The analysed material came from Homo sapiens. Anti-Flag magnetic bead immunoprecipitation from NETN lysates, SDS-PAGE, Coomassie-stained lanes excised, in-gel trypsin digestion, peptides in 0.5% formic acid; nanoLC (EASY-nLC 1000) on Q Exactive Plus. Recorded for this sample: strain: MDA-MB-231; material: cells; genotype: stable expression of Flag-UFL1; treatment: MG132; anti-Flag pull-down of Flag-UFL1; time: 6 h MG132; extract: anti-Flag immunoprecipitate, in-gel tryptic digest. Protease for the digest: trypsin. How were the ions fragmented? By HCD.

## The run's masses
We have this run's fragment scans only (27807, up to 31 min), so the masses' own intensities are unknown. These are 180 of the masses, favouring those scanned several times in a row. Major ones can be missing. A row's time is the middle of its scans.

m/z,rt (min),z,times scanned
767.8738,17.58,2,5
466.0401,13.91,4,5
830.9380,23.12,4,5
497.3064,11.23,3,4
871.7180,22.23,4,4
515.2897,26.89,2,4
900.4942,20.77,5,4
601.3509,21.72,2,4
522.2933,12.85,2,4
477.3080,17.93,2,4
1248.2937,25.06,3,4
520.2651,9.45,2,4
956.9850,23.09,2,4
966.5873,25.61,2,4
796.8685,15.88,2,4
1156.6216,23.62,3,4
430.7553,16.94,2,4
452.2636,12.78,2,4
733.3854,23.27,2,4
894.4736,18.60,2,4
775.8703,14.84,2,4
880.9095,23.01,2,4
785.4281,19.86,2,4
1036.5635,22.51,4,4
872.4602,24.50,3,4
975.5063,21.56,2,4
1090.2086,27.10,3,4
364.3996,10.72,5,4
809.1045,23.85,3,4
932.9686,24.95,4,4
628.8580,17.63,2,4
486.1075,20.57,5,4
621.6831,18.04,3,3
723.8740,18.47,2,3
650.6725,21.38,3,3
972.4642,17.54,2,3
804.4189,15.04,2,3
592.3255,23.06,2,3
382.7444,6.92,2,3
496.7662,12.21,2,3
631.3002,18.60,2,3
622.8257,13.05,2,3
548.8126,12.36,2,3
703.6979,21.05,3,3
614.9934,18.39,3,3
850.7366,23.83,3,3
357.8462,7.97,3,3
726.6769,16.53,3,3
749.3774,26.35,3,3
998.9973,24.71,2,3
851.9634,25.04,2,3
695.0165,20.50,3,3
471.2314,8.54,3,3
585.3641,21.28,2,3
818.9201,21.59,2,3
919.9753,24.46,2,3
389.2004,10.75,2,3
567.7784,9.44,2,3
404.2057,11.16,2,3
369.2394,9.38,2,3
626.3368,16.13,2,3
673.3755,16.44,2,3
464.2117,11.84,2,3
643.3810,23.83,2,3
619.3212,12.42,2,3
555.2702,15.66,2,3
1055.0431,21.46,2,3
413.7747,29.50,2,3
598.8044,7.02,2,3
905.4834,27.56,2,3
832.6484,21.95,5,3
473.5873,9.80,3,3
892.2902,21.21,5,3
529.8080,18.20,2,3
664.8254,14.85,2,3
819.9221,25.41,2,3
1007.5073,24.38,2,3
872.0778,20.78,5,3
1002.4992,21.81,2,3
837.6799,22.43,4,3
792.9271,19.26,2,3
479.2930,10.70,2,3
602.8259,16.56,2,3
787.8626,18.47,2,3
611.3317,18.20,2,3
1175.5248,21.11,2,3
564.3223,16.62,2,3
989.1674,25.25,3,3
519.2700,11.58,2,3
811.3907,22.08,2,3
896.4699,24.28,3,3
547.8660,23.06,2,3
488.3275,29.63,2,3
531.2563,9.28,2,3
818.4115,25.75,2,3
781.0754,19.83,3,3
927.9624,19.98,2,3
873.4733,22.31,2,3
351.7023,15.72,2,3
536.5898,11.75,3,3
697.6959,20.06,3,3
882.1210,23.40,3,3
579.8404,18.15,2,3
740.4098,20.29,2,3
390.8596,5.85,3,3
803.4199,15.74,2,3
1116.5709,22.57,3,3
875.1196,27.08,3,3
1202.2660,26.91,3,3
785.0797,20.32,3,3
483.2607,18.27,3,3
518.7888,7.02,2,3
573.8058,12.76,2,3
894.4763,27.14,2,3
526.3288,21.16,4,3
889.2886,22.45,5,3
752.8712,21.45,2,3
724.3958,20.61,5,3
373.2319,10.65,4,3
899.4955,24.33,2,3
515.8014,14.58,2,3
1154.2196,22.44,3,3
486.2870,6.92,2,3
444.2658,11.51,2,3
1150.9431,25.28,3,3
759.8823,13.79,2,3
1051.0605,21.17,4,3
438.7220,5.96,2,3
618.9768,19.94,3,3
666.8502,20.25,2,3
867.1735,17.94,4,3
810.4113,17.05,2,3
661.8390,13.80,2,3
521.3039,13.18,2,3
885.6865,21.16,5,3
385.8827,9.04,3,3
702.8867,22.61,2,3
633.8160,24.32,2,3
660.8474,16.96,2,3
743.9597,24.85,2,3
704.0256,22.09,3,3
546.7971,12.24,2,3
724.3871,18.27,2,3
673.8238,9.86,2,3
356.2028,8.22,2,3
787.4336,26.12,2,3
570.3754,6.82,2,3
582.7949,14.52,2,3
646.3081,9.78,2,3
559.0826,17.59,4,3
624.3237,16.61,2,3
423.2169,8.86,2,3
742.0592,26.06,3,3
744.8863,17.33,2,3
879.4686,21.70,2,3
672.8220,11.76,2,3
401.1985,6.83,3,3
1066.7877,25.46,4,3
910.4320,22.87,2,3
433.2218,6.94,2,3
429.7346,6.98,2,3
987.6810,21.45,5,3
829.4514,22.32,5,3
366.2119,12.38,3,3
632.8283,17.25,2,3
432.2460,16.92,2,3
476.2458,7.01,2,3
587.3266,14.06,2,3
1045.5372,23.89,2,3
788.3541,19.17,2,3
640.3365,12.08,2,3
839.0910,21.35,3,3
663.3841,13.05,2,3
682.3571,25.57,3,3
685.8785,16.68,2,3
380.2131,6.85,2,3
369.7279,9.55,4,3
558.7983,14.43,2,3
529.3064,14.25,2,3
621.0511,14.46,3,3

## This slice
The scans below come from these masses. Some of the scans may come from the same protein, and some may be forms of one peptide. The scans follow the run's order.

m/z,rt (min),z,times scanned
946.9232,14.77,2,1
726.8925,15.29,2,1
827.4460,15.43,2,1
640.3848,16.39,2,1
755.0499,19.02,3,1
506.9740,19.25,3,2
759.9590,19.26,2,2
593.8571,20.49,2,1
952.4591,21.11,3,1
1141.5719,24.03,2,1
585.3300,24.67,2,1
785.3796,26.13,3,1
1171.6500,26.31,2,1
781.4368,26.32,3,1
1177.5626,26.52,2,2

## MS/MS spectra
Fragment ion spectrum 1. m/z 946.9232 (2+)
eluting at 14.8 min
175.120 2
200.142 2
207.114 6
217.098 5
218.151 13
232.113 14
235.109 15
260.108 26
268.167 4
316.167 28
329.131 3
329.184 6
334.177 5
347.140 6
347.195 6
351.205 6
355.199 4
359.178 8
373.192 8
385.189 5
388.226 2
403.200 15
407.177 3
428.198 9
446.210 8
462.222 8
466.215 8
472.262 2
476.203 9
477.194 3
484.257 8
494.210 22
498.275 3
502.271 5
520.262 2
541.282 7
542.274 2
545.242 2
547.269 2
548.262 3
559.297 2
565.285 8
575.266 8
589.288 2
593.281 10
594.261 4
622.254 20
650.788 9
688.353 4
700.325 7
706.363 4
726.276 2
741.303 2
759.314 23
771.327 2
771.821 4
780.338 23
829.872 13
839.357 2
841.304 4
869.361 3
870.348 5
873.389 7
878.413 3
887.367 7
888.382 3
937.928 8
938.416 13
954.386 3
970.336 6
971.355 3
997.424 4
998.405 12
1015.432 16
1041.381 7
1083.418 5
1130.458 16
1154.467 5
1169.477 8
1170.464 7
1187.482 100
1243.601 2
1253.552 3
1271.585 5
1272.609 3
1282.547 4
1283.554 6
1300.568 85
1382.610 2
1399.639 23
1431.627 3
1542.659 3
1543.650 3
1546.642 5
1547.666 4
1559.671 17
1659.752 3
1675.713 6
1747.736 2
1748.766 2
Annotated peaks:
218.151  y2
347.195  y3
462.222  y4
622.254  y5
759.314  y6
887.367  y7
1015.432  y8
1130.458  y9
1187.482  y10
1300.568  y11
650.788  y11^2
1399.639  y12
700.325  y12^2
1559.671  y13
780.338  y13^2
829.872  y14^2
873.389  y15^2
235.109  b2
334.177  b3
494.210  b4
593.281  b5
706.363  b6
878.413  b8
1271.585  b11
1431.627  b12
1546.642  b13
200.142  y2-H2O
329.184  y3-H2O
741.303  y6-H2O
869.361  y7-H2O
870.348  y7-NH3
997.424  y8-H2O
998.405  y8-NH3
1169.477  y10-H2O
1170.464  y10-NH3
1282.547  y11-H2O
1382.610  y12-NH3
771.327  y13-H2O^2
771.821  y13-NH3^2
217.098  b2-H2O
316.167  b3-H2O
476.203  b4-H2O
575.266  b5-H2O
688.353  b6-H2O
207.114  a2
466.215  a4
565.285  a5
1243.601  a11
938.416  prec-NH3^2
232.113  VC(cam)-CO internal
260.108  VC(cam) internal
329.131  SVC(cam)-H2O internal
347.140  SVC(cam) internal
359.178  VC(cam)V internal
373.192  C(cam)VL internal
446.210  SVC(cam)V internal
472.262  VC(cam)VL internal
1283.554  y11-H2O 13C
Best candidate: FSVC(cam)VLGDQQHC(cam)DEAK, probability 0.99

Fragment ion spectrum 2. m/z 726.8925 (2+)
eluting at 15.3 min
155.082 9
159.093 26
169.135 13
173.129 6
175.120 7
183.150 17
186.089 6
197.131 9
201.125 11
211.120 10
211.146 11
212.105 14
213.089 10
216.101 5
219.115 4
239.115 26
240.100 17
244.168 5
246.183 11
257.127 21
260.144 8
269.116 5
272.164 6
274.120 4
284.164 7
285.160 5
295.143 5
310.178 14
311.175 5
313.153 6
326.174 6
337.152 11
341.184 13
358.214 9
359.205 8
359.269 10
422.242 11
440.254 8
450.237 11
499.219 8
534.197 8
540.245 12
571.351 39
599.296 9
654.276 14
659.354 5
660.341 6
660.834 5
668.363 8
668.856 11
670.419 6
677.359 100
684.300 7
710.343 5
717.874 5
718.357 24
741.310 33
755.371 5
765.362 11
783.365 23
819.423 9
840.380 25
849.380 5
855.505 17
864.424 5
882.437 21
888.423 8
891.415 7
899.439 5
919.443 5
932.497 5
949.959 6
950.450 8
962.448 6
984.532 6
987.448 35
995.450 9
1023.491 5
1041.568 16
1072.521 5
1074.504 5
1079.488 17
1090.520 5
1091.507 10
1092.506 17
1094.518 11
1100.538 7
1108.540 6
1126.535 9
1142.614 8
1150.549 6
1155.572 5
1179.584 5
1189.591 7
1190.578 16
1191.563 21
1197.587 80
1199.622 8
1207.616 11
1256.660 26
Annotated peaks:
246.183  y2
359.269  y3
571.351  y5
670.419  y6
855.505  y8
984.532  y9
1041.568  y10
1142.614  y11
1199.622  y12
1256.660  y13
677.359  y14^2
197.131  b2
311.175  b4
783.365  b9
882.437  b10
1094.518  b12
1207.616  b13
668.363  y14-H2O^2
668.856  y14-NH3^2
765.362  b9-H2O
864.424  b10-H2O
1189.591  b13-H2O
1190.578  b13-NH3
169.135  a2
755.371  a9
212.105  PGG internal
216.101  GGT internal
285.160  GQV internal
313.153  PGGT internal
326.174  PDL internal
499.219  PGGTGE internal
Best candidate: VPGGTGEGQVPDLVK, probability 0.99

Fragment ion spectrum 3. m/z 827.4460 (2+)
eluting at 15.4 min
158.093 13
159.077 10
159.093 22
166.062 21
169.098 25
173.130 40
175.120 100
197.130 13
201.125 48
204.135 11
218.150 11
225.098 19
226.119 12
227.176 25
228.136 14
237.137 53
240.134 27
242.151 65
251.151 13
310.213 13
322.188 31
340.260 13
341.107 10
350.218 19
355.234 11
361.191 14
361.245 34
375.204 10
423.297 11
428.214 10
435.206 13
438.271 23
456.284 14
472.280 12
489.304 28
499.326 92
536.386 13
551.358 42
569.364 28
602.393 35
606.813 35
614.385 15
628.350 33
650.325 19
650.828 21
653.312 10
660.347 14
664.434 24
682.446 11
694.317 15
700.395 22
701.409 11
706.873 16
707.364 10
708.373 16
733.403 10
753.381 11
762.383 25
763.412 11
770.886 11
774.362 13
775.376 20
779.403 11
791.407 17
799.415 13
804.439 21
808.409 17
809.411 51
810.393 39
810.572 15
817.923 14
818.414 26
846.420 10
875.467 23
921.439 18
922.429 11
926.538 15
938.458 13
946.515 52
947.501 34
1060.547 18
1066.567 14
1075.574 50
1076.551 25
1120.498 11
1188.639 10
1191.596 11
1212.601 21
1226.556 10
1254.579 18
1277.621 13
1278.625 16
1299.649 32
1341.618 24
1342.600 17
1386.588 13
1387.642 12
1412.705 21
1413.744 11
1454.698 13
Annotated peaks:
175.120  y1
733.403  y6
804.439  y7
875.467  y8
946.515  y9
1075.574  y10
1212.601  y11
606.813  y11^2
1299.649  y12
650.325  y12^2
1412.705  y13
706.873  y13^2
770.886  y14^2
242.151  b2
355.234  b3
708.373  b6
779.403  b7
158.093  y1-NH3
762.383  b7-NH3
1191.596  b11-NH3
650.828  y12^2 13C
Best candidate: LQISHEAAAC(pam)ITGLR, probability 0.70

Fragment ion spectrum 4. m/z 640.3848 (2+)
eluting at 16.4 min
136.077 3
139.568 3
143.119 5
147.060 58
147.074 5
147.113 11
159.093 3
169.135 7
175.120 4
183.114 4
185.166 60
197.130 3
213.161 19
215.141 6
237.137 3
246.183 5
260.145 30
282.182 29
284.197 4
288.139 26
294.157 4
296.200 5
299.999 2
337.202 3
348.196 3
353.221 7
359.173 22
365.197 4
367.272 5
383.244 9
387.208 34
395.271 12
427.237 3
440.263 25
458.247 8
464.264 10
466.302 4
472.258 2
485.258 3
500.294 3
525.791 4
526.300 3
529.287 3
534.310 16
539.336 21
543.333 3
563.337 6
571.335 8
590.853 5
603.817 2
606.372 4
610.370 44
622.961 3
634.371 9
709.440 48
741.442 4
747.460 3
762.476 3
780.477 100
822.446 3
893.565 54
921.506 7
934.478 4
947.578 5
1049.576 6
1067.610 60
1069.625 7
Annotated peaks:
147.113  y1
246.183  y2
383.244  y3
440.263  y4
539.336  y5
610.370  y6
709.440  y7
780.477  y8
893.565  y9
1067.610  y10
534.310  y10^2
590.853  y11^2
213.161  b2
387.208  b3
500.294  b4
571.335  b5
741.442  b7
525.791  y10-NH3^2
185.166  a2
543.333  a5
237.137  HV internal
260.145  LC(pam)-CO internal
284.197  LAV internal
288.139  LC(pam) internal
294.157  VGH internal
365.197  AVGH internal
458.247  C(pam)LAV internal
Best candidate: VLC(pam)LAVAVGHVK, probability 0.90

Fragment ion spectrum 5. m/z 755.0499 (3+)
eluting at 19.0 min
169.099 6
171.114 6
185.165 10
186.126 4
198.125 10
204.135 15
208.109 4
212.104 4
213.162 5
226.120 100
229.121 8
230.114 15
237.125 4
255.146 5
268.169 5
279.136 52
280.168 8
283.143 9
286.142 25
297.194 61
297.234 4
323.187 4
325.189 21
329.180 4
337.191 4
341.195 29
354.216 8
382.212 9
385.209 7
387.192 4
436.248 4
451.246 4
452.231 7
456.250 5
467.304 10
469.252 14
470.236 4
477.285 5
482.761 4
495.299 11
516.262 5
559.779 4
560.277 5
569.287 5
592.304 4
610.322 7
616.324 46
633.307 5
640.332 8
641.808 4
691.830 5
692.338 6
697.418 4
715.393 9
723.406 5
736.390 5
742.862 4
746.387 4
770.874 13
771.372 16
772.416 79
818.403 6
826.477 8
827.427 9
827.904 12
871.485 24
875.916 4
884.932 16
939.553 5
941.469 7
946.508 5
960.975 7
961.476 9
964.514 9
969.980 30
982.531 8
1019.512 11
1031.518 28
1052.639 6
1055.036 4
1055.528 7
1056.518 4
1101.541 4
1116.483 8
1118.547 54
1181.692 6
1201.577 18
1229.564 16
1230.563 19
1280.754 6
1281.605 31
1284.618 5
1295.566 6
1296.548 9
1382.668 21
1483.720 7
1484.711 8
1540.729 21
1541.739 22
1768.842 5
Annotated peaks:
204.135  y2
341.195  y3
469.252  y4
616.324  y5
715.393  y6
772.416  y7
871.485  y8
436.248  y8^2
1031.518  y9
516.262  y9^2
1118.547  y10
559.779  y10^2
1281.605  y11
1382.668  y12
691.830  y12^2
1483.720  y13
1540.729  y14
770.874  y14^2
1768.842  y16
884.932  y16^2
941.469  y17^2
969.980  y18^2
1019.512  y19^2
1055.036  y20^2
226.120  b3
325.189  b4
382.212  b5
495.299  b6
610.322  b7
723.406  b8
982.531  b11
186.126  y2-H2O
323.187  y3-H2O
451.246  y4-H2O
452.231  y4-NH3
818.403  y15-H2O^2
875.916  y16-H2O^2
960.975  y18-H2O^2
208.109  b3-H2O
477.285  b6-H2O
964.514  b11-H2O
198.125  a3
297.194  a4
354.216  a5
467.304  a6
169.099  PA internal
171.114  AV internal
229.121  ID internal
268.169  PAV internal
286.142  GID internal
385.209  VGID internal
387.192  DLGT internal
560.277  y10^2 13C
771.372  y14^2 13C
961.476  y18-H2O^2 13C
1055.528  y20^2 13C
1484.711  y13 13C
1541.739  y14 13C
Best candidate: GPAVGIDLGTTYSC(cam)VGVFQHGK, probability 0.99

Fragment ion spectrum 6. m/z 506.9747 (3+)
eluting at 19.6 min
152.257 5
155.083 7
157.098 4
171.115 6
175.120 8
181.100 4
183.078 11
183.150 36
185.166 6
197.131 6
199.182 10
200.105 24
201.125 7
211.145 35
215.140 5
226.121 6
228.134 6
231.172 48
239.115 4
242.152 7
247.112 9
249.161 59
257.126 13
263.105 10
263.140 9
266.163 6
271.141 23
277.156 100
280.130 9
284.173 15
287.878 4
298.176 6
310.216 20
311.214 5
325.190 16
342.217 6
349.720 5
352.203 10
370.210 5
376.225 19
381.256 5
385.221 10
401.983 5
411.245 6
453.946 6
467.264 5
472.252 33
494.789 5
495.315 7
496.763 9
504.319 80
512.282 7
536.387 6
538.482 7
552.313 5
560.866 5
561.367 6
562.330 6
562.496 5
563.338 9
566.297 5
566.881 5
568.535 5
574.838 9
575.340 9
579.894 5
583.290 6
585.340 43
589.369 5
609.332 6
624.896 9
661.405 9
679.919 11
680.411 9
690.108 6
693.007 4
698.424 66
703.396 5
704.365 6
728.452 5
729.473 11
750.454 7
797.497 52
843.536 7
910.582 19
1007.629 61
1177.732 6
Annotated peaks:
284.173  y2
385.221  y3
472.252  y4
585.340  y5
698.424  y6
349.720  y6^2
797.497  y7
910.582  y8
1007.629  y9
504.319  y9^2
560.866  y10^2
1177.732  y11
589.369  y11^2
624.896  y12^2
271.141  b3
512.282  b6
609.332  b7
266.163  y2-H2O
680.411  y6-H2O
495.315  y9-H2O^2
679.919  y13-H2O^2
242.152  AGL internal
257.126  QAG internal
310.216  PLV internal
370.210  QAGL internal
536.387  PLVLL internal
561.367  y10^2 13C
Best candidate: AAQAGLPLVLLSTHK, probability 0.99

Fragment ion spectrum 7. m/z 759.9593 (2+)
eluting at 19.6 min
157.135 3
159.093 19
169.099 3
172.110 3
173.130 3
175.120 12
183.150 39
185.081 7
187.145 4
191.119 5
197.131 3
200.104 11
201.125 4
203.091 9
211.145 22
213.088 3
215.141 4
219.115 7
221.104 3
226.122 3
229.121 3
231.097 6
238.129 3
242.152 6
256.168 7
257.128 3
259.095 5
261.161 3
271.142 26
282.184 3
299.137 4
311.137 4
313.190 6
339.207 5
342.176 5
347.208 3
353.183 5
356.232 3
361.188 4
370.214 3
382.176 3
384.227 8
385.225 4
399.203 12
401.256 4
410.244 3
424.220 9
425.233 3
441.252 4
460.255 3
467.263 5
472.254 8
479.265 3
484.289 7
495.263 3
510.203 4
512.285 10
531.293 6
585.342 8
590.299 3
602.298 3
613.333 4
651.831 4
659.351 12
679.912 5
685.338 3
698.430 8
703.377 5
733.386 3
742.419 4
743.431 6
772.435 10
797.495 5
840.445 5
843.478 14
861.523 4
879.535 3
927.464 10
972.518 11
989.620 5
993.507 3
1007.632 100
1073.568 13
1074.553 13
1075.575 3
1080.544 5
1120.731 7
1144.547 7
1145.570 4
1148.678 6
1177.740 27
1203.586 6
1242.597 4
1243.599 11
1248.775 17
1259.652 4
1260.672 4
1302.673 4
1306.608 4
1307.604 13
Same neutral mass as scan 6, in a different charge state and at about the same time. Recurring here: that scan's b6, y3, y4, y5, y6, y7, y9 and y11.
Annotated peaks:
385.225  y3
472.254  y4
585.342  y5
698.430  y6
797.495  y7
1007.632  y9
1120.731  y10
1177.740  y11
1248.775  y12
271.142  b3
342.176  b4
399.203  b5
512.285  b6
989.620  y9-H2O
679.912  y13-H2O^2
382.176  b5-NH3
495.263  b6-NH3
484.289  a6
242.152  AGL internal
257.128  QAG internal
339.207  AGLP internal
370.214  QAGL internal
Best candidate: AAQAGLPLVLLSTHK, probability 0.99

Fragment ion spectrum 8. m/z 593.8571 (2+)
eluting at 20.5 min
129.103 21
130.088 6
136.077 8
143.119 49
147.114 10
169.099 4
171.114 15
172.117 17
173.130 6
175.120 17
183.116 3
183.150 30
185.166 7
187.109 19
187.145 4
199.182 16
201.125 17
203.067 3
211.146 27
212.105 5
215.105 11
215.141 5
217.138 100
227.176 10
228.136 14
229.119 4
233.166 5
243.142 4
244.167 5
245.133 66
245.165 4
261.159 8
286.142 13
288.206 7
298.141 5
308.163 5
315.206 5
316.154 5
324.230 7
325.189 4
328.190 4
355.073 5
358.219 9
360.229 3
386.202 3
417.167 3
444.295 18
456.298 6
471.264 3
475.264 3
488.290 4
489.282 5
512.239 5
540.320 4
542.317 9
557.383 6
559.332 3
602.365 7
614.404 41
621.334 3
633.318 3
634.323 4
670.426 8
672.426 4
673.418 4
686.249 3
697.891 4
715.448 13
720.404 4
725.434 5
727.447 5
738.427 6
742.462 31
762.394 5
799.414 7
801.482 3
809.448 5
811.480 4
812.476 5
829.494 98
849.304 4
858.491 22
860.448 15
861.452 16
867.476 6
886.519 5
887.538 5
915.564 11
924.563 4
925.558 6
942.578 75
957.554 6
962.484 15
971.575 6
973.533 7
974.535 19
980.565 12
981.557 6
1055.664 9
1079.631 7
Annotated peaks:
175.120  y1
288.206  y2
444.295  y4
557.383  y5
614.404  y6
742.462  y7
829.494  y8
942.578  y9
1055.664  y10
245.133  b2
358.219  b3
725.434  y7-NH3
811.480  y8-H2O
924.563  y9-H2O
925.558  y9-NH3
217.138  a2
173.130  LS-CO internal
199.182  LL-CO internal
201.125  LS internal
227.176  LL internal
228.136  GLG internal
Best candidate: MLLSQGLGVLR, probability 0.99
Looks chimeric with: GLDVDSLVIEHIQVNK [z=3] - y1 147.114, b2 171.114, y2 261.159, b3 286.142, y3 360.229, y4 488.290, y6 738.427, y7 867.476, y8 980.565, y9 1079.631

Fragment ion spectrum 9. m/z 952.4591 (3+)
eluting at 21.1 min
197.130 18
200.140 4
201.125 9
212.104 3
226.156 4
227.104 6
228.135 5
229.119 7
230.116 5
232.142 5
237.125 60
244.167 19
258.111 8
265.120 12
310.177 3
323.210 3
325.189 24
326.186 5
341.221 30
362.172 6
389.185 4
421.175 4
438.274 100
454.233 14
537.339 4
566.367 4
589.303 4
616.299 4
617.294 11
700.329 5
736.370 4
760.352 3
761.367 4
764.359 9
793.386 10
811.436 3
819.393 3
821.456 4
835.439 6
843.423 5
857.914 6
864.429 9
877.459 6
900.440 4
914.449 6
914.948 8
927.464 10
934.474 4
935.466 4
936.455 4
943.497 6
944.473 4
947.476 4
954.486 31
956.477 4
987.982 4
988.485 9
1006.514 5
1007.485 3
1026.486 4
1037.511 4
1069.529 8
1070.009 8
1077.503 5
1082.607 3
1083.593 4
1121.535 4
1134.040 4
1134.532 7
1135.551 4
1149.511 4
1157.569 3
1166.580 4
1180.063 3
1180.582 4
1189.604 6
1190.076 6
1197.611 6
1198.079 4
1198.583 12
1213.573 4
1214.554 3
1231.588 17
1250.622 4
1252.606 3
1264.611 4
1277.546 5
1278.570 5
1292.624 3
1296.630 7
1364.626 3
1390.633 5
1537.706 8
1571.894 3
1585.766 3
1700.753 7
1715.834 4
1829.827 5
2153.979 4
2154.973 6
Annotated peaks:
244.167  y2
341.221  y3
438.274  y4
537.339  y5
821.456  y7
1197.611  y10
1585.766  y13
793.386  y13^2
857.914  y14^2
914.449  y15^2
987.982  y16^2
1069.529  y17^2
1134.040  y18^2
1198.079  y19^2
265.120  b2
362.172  b3
589.303  b5
226.156  y2-H2O
323.210  y3-H2O
1180.582  y10-NH3
1037.511  y17-CH4SO^2
700.329  b6-H2O
1252.606  b10-H2O
2153.979  b17-H2O
237.125  a2
325.189  PVQ internal
421.175  QEY internal
454.233  PVQE internal
617.294  PVQEY internal
914.948  y15^2 13C
988.485  y16^2 13C
1134.532  y18^2 13C
2154.973  b17-H2O 13C
Best candidate: TYPVQEYFLEDC(cam)IQM(ox)THFVPPPK, probability 0.99

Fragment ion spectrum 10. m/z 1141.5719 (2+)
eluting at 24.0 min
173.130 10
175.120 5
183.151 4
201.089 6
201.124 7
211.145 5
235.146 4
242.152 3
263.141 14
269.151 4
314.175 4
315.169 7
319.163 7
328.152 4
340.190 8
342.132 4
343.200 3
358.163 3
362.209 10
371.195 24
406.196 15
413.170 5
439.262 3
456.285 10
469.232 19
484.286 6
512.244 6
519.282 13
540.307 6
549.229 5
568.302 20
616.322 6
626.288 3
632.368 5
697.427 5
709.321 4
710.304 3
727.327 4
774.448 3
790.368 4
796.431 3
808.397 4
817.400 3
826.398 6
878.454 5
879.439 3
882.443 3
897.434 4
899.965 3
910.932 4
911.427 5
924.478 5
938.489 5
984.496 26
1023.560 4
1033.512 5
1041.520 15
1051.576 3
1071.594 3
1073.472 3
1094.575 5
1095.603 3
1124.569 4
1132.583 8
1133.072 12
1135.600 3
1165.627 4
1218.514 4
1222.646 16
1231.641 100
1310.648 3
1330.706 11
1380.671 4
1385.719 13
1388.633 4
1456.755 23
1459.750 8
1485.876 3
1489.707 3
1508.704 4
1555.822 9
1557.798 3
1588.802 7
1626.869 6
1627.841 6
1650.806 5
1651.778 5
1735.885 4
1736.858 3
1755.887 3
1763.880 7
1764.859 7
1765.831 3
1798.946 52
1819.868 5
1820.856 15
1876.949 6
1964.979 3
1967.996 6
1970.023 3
Annotated peaks: none
Best candidate: unidentified

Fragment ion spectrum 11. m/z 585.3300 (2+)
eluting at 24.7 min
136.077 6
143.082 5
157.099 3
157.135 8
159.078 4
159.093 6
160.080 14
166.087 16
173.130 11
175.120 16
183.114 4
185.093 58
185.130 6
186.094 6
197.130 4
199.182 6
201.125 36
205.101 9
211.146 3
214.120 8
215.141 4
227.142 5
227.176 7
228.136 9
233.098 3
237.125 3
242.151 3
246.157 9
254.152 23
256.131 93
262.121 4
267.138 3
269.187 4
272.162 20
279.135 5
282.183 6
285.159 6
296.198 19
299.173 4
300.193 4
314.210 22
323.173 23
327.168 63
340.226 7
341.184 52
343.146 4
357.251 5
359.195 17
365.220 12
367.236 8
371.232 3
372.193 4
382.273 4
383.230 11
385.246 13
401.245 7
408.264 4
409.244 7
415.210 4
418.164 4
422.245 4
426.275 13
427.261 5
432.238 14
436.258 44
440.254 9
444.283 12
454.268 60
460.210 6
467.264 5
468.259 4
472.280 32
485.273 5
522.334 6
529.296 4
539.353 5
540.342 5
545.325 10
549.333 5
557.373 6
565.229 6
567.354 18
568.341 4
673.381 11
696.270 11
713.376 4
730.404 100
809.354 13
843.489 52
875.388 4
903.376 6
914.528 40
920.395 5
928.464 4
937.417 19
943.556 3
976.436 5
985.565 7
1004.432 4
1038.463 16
Annotated peaks:
175.120  y1
246.157  y2
432.238  y3
545.325  y4
673.381  y5
730.404  y6
843.489  y7
422.245  y7^2
914.528  y8
985.565  y9
185.093  b2
256.131  b3
327.168  b4
440.254  b5
415.210  y3-NH3
713.376  y6-NH3
157.099  a2
228.136  a3
299.173  a4
214.120  AAA internal
242.151  ALG internal
159.093  imm. W
Best candidate: (ac)-AAAALGQIWAR, probability 0.99

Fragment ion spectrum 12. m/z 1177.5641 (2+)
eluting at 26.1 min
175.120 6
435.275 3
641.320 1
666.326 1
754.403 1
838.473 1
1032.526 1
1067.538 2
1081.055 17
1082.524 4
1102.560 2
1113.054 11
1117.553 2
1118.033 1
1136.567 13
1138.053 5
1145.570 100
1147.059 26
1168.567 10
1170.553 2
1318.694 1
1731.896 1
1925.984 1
Annotated peaks:
175.120  y1
435.275  y3
1318.694  y10
1117.553  y8-NH3
1168.567  prec-H2O^2
Best candidate: EPM(ox)IGVNQELAYFYPELFR + a sodium ion in place of a proton (+21.982 Da) (site open), probability 0.40

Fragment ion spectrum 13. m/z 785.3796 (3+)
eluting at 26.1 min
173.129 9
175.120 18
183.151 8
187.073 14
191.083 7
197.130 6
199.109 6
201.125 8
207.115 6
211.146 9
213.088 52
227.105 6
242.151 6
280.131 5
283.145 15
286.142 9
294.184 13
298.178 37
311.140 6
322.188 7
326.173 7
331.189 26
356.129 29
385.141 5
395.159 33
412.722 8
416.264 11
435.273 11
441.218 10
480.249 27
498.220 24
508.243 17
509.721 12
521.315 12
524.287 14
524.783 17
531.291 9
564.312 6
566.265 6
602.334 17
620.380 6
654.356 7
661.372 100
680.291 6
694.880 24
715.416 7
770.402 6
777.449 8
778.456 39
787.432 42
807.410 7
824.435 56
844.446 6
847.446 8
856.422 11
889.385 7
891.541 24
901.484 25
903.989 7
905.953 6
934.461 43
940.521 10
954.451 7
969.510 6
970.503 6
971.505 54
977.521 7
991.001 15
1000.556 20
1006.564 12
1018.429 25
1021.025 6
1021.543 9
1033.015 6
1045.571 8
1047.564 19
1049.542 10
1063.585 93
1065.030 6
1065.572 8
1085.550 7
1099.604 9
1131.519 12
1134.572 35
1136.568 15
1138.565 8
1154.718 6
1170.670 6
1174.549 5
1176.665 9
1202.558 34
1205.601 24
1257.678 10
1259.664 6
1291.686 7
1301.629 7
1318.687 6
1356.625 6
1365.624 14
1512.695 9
Annotated peaks:
175.120  y1
322.188  y2
435.273  y3
564.312  y4
661.372  y5
331.189  y5^2
824.435  y6
412.722  y6^2
971.505  y7
1134.572  y8
1205.601  y9
1318.687  y10
856.422  y13^2
905.953  y14^2
934.461  y15^2
991.001  y16^2
227.105  b2
807.410  y6-NH3
356.129  b3-H2O
480.249  b5-CH4SO
1018.429  b9-H2O
1131.519  b10-H2O
1202.558  b11-H2O
1365.624  b12-H2O
1512.695  b13-H2O
199.109  a2
Best candidate: EPM(ox)IGVNQELAYFYPELFR, carrying a sodium ion in place of a proton (+21.982 Da) at an undetermined site, probability 0.90

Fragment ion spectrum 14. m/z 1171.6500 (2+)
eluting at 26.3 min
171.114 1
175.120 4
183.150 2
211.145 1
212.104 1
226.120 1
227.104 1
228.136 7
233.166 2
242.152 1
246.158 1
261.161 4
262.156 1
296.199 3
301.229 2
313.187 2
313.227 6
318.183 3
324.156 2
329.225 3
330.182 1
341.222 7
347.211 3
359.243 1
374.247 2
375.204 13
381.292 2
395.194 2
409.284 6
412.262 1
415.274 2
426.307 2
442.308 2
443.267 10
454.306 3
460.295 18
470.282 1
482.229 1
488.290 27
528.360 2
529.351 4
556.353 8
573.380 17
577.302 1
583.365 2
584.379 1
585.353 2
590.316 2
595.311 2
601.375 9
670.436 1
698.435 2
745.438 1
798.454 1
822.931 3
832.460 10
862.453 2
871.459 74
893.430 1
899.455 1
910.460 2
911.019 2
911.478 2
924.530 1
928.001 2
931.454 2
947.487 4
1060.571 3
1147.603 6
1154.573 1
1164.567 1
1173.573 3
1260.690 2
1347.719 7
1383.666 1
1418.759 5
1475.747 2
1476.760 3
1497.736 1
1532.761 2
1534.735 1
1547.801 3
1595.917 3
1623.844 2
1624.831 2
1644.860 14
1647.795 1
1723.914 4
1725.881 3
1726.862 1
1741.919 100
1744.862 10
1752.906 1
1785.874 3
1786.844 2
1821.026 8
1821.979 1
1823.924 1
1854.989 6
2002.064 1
Annotated peaks:
175.120  y1
246.158  y2
359.243  y3
529.351  y5
832.460  y8
947.487  y9
1060.571  y10
1147.603  y11
1260.690  y12
1347.719  y13
1418.759  y14
1547.801  y15
1644.860  y16
822.931  y16^2
1741.919  y17
871.459  y17^2
1854.989  y18
928.001  y18^2
2002.064  y19
171.114  b2
228.136  b3
341.222  b4
488.290  b5
601.375  b6
698.435  b7
924.530  b9
1723.914  y17-H2O
862.453  y17-H2O^2
470.282  b5-H2O
583.365  b6-H2O
313.227  a4
460.295  a5
573.380  a6
670.436  a7
183.150  LP-CO internal
211.145  LP internal
227.104  PE internal
233.166  LF-CO internal
261.161  LF internal
318.183  GLF internal
324.156  PPE internal
374.247  LFL internal
375.204  GGLF internal
395.194  PPEA internal
482.229  PPEAS internal
595.311  PPEASL internal
Best candidate: LGGLFLPPEASLSLDSSEGLLAR, probability 0.90

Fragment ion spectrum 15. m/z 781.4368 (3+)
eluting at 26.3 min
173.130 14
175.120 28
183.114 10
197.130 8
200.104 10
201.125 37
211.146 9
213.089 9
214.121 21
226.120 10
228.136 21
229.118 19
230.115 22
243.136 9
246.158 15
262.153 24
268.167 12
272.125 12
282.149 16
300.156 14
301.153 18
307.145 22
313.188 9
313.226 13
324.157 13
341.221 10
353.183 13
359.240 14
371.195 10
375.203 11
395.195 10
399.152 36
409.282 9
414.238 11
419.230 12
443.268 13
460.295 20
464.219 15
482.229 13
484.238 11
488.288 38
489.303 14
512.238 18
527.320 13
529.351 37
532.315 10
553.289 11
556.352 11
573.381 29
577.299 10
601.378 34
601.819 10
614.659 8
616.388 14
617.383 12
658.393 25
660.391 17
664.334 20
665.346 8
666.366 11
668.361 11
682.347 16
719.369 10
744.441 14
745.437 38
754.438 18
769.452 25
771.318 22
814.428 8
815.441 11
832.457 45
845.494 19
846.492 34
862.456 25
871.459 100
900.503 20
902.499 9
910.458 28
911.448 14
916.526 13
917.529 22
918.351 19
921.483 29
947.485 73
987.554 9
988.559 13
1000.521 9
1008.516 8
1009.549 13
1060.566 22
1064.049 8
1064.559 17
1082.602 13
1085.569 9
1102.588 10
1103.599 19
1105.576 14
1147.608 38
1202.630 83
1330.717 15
Same neutral mass as scan 14, at another charge and at about the same time. Recurring here: that scan's y2, y3, y5, y8, y9, y10, y11 and y17^2.
Annotated peaks:
175.120  y1
246.158  y2
359.240  y3
529.351  y5
658.393  y6
832.457  y8
947.485  y9
1060.566  y10
1147.608  y11
871.459  y17^2
228.136  b3
341.221  b4
488.288  b5
601.378  b6
1082.602  b11
815.441  y8-NH3
862.456  y17-H2O^2
313.226  a4
460.295  a5
573.381  a6
324.157  PPE internal
375.203  GGLF internal
395.195  PPEA internal
482.229  PPEAS internal
Best candidate: LGGLFLPPEASLSLDSSEGLLAR, probability 0.90
Looks chimeric with: EVAAFAQFGSDLDAATQQLLSR [z=3] - b2 229.118, y2 262.153, b3 300.156, b4 371.195, y6 744.441, y7 845.494, y8 916.526, y10 1102.588

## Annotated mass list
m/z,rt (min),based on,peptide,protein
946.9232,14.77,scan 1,FSVC(cam)VLGDQQHC(cam)DEAK,RPL10A
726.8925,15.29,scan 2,VPGGTGEGQVPDLVK,GPAT2
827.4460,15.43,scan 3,LQISHEAAAC(pam)ITGLR (uncertain),"DHX9, if the peptide is right"
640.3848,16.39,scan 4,VLC(pam)LAVAVGHVK,RPL10A
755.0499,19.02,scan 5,GPAVGIDLGTTYSC(cam)VGVFQHGK,HSPA8
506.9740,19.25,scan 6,AAQAGLPLVLLSTHK,GPAT2
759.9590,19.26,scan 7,AAQAGLPLVLLSTHK,GPAT2
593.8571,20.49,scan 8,MLLSQGLGVLR,GPAT2
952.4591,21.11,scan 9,TYPVQEYFLEDC(cam)IQM(ox)THFVPPPK,DHX9
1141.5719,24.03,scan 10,not assigned,-
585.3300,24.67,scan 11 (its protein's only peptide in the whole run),(ac)-AAAALGQIWAR,BCAT2 (rests on one peptide)
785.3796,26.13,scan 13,"EPM(ox)IGVNQELAYFYPELFR plus a sodium ion in place of a proton (+21.982 Da), site not determined","CSN1S1 of Bos taurus, a contaminant"
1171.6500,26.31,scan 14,LGGLFLPPEASLSLDSSEGLLAR,GPAT2
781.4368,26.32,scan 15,LGGLFLPPEASLSLDSSEGLLAR,GPAT2
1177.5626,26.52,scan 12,EPM(ox)IGVNQELAYFYPELFR + a sodium ion in place of a proton (+21.982 Da) (site open) (only a guess),"CSN1S1 of Bos taurus, a contaminant, if the peptide is right"

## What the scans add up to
- Scans 1 and 4: 2 peptides of Large ribosomal subunit protein uL1 (RPL10A, P62906). These scans cover residues 63-78 and 162-173 of its 217 residues.
- Scans 2, 6, 7, 8, 14 and 15: 4 peptides of Glycerol-3-phosphate acyltransferase 2, mitochondrial (GPAT2, Q6NUI2). These scans cover residues 128-142, 192-206, 217-227 and 246-268 of its 795 residues.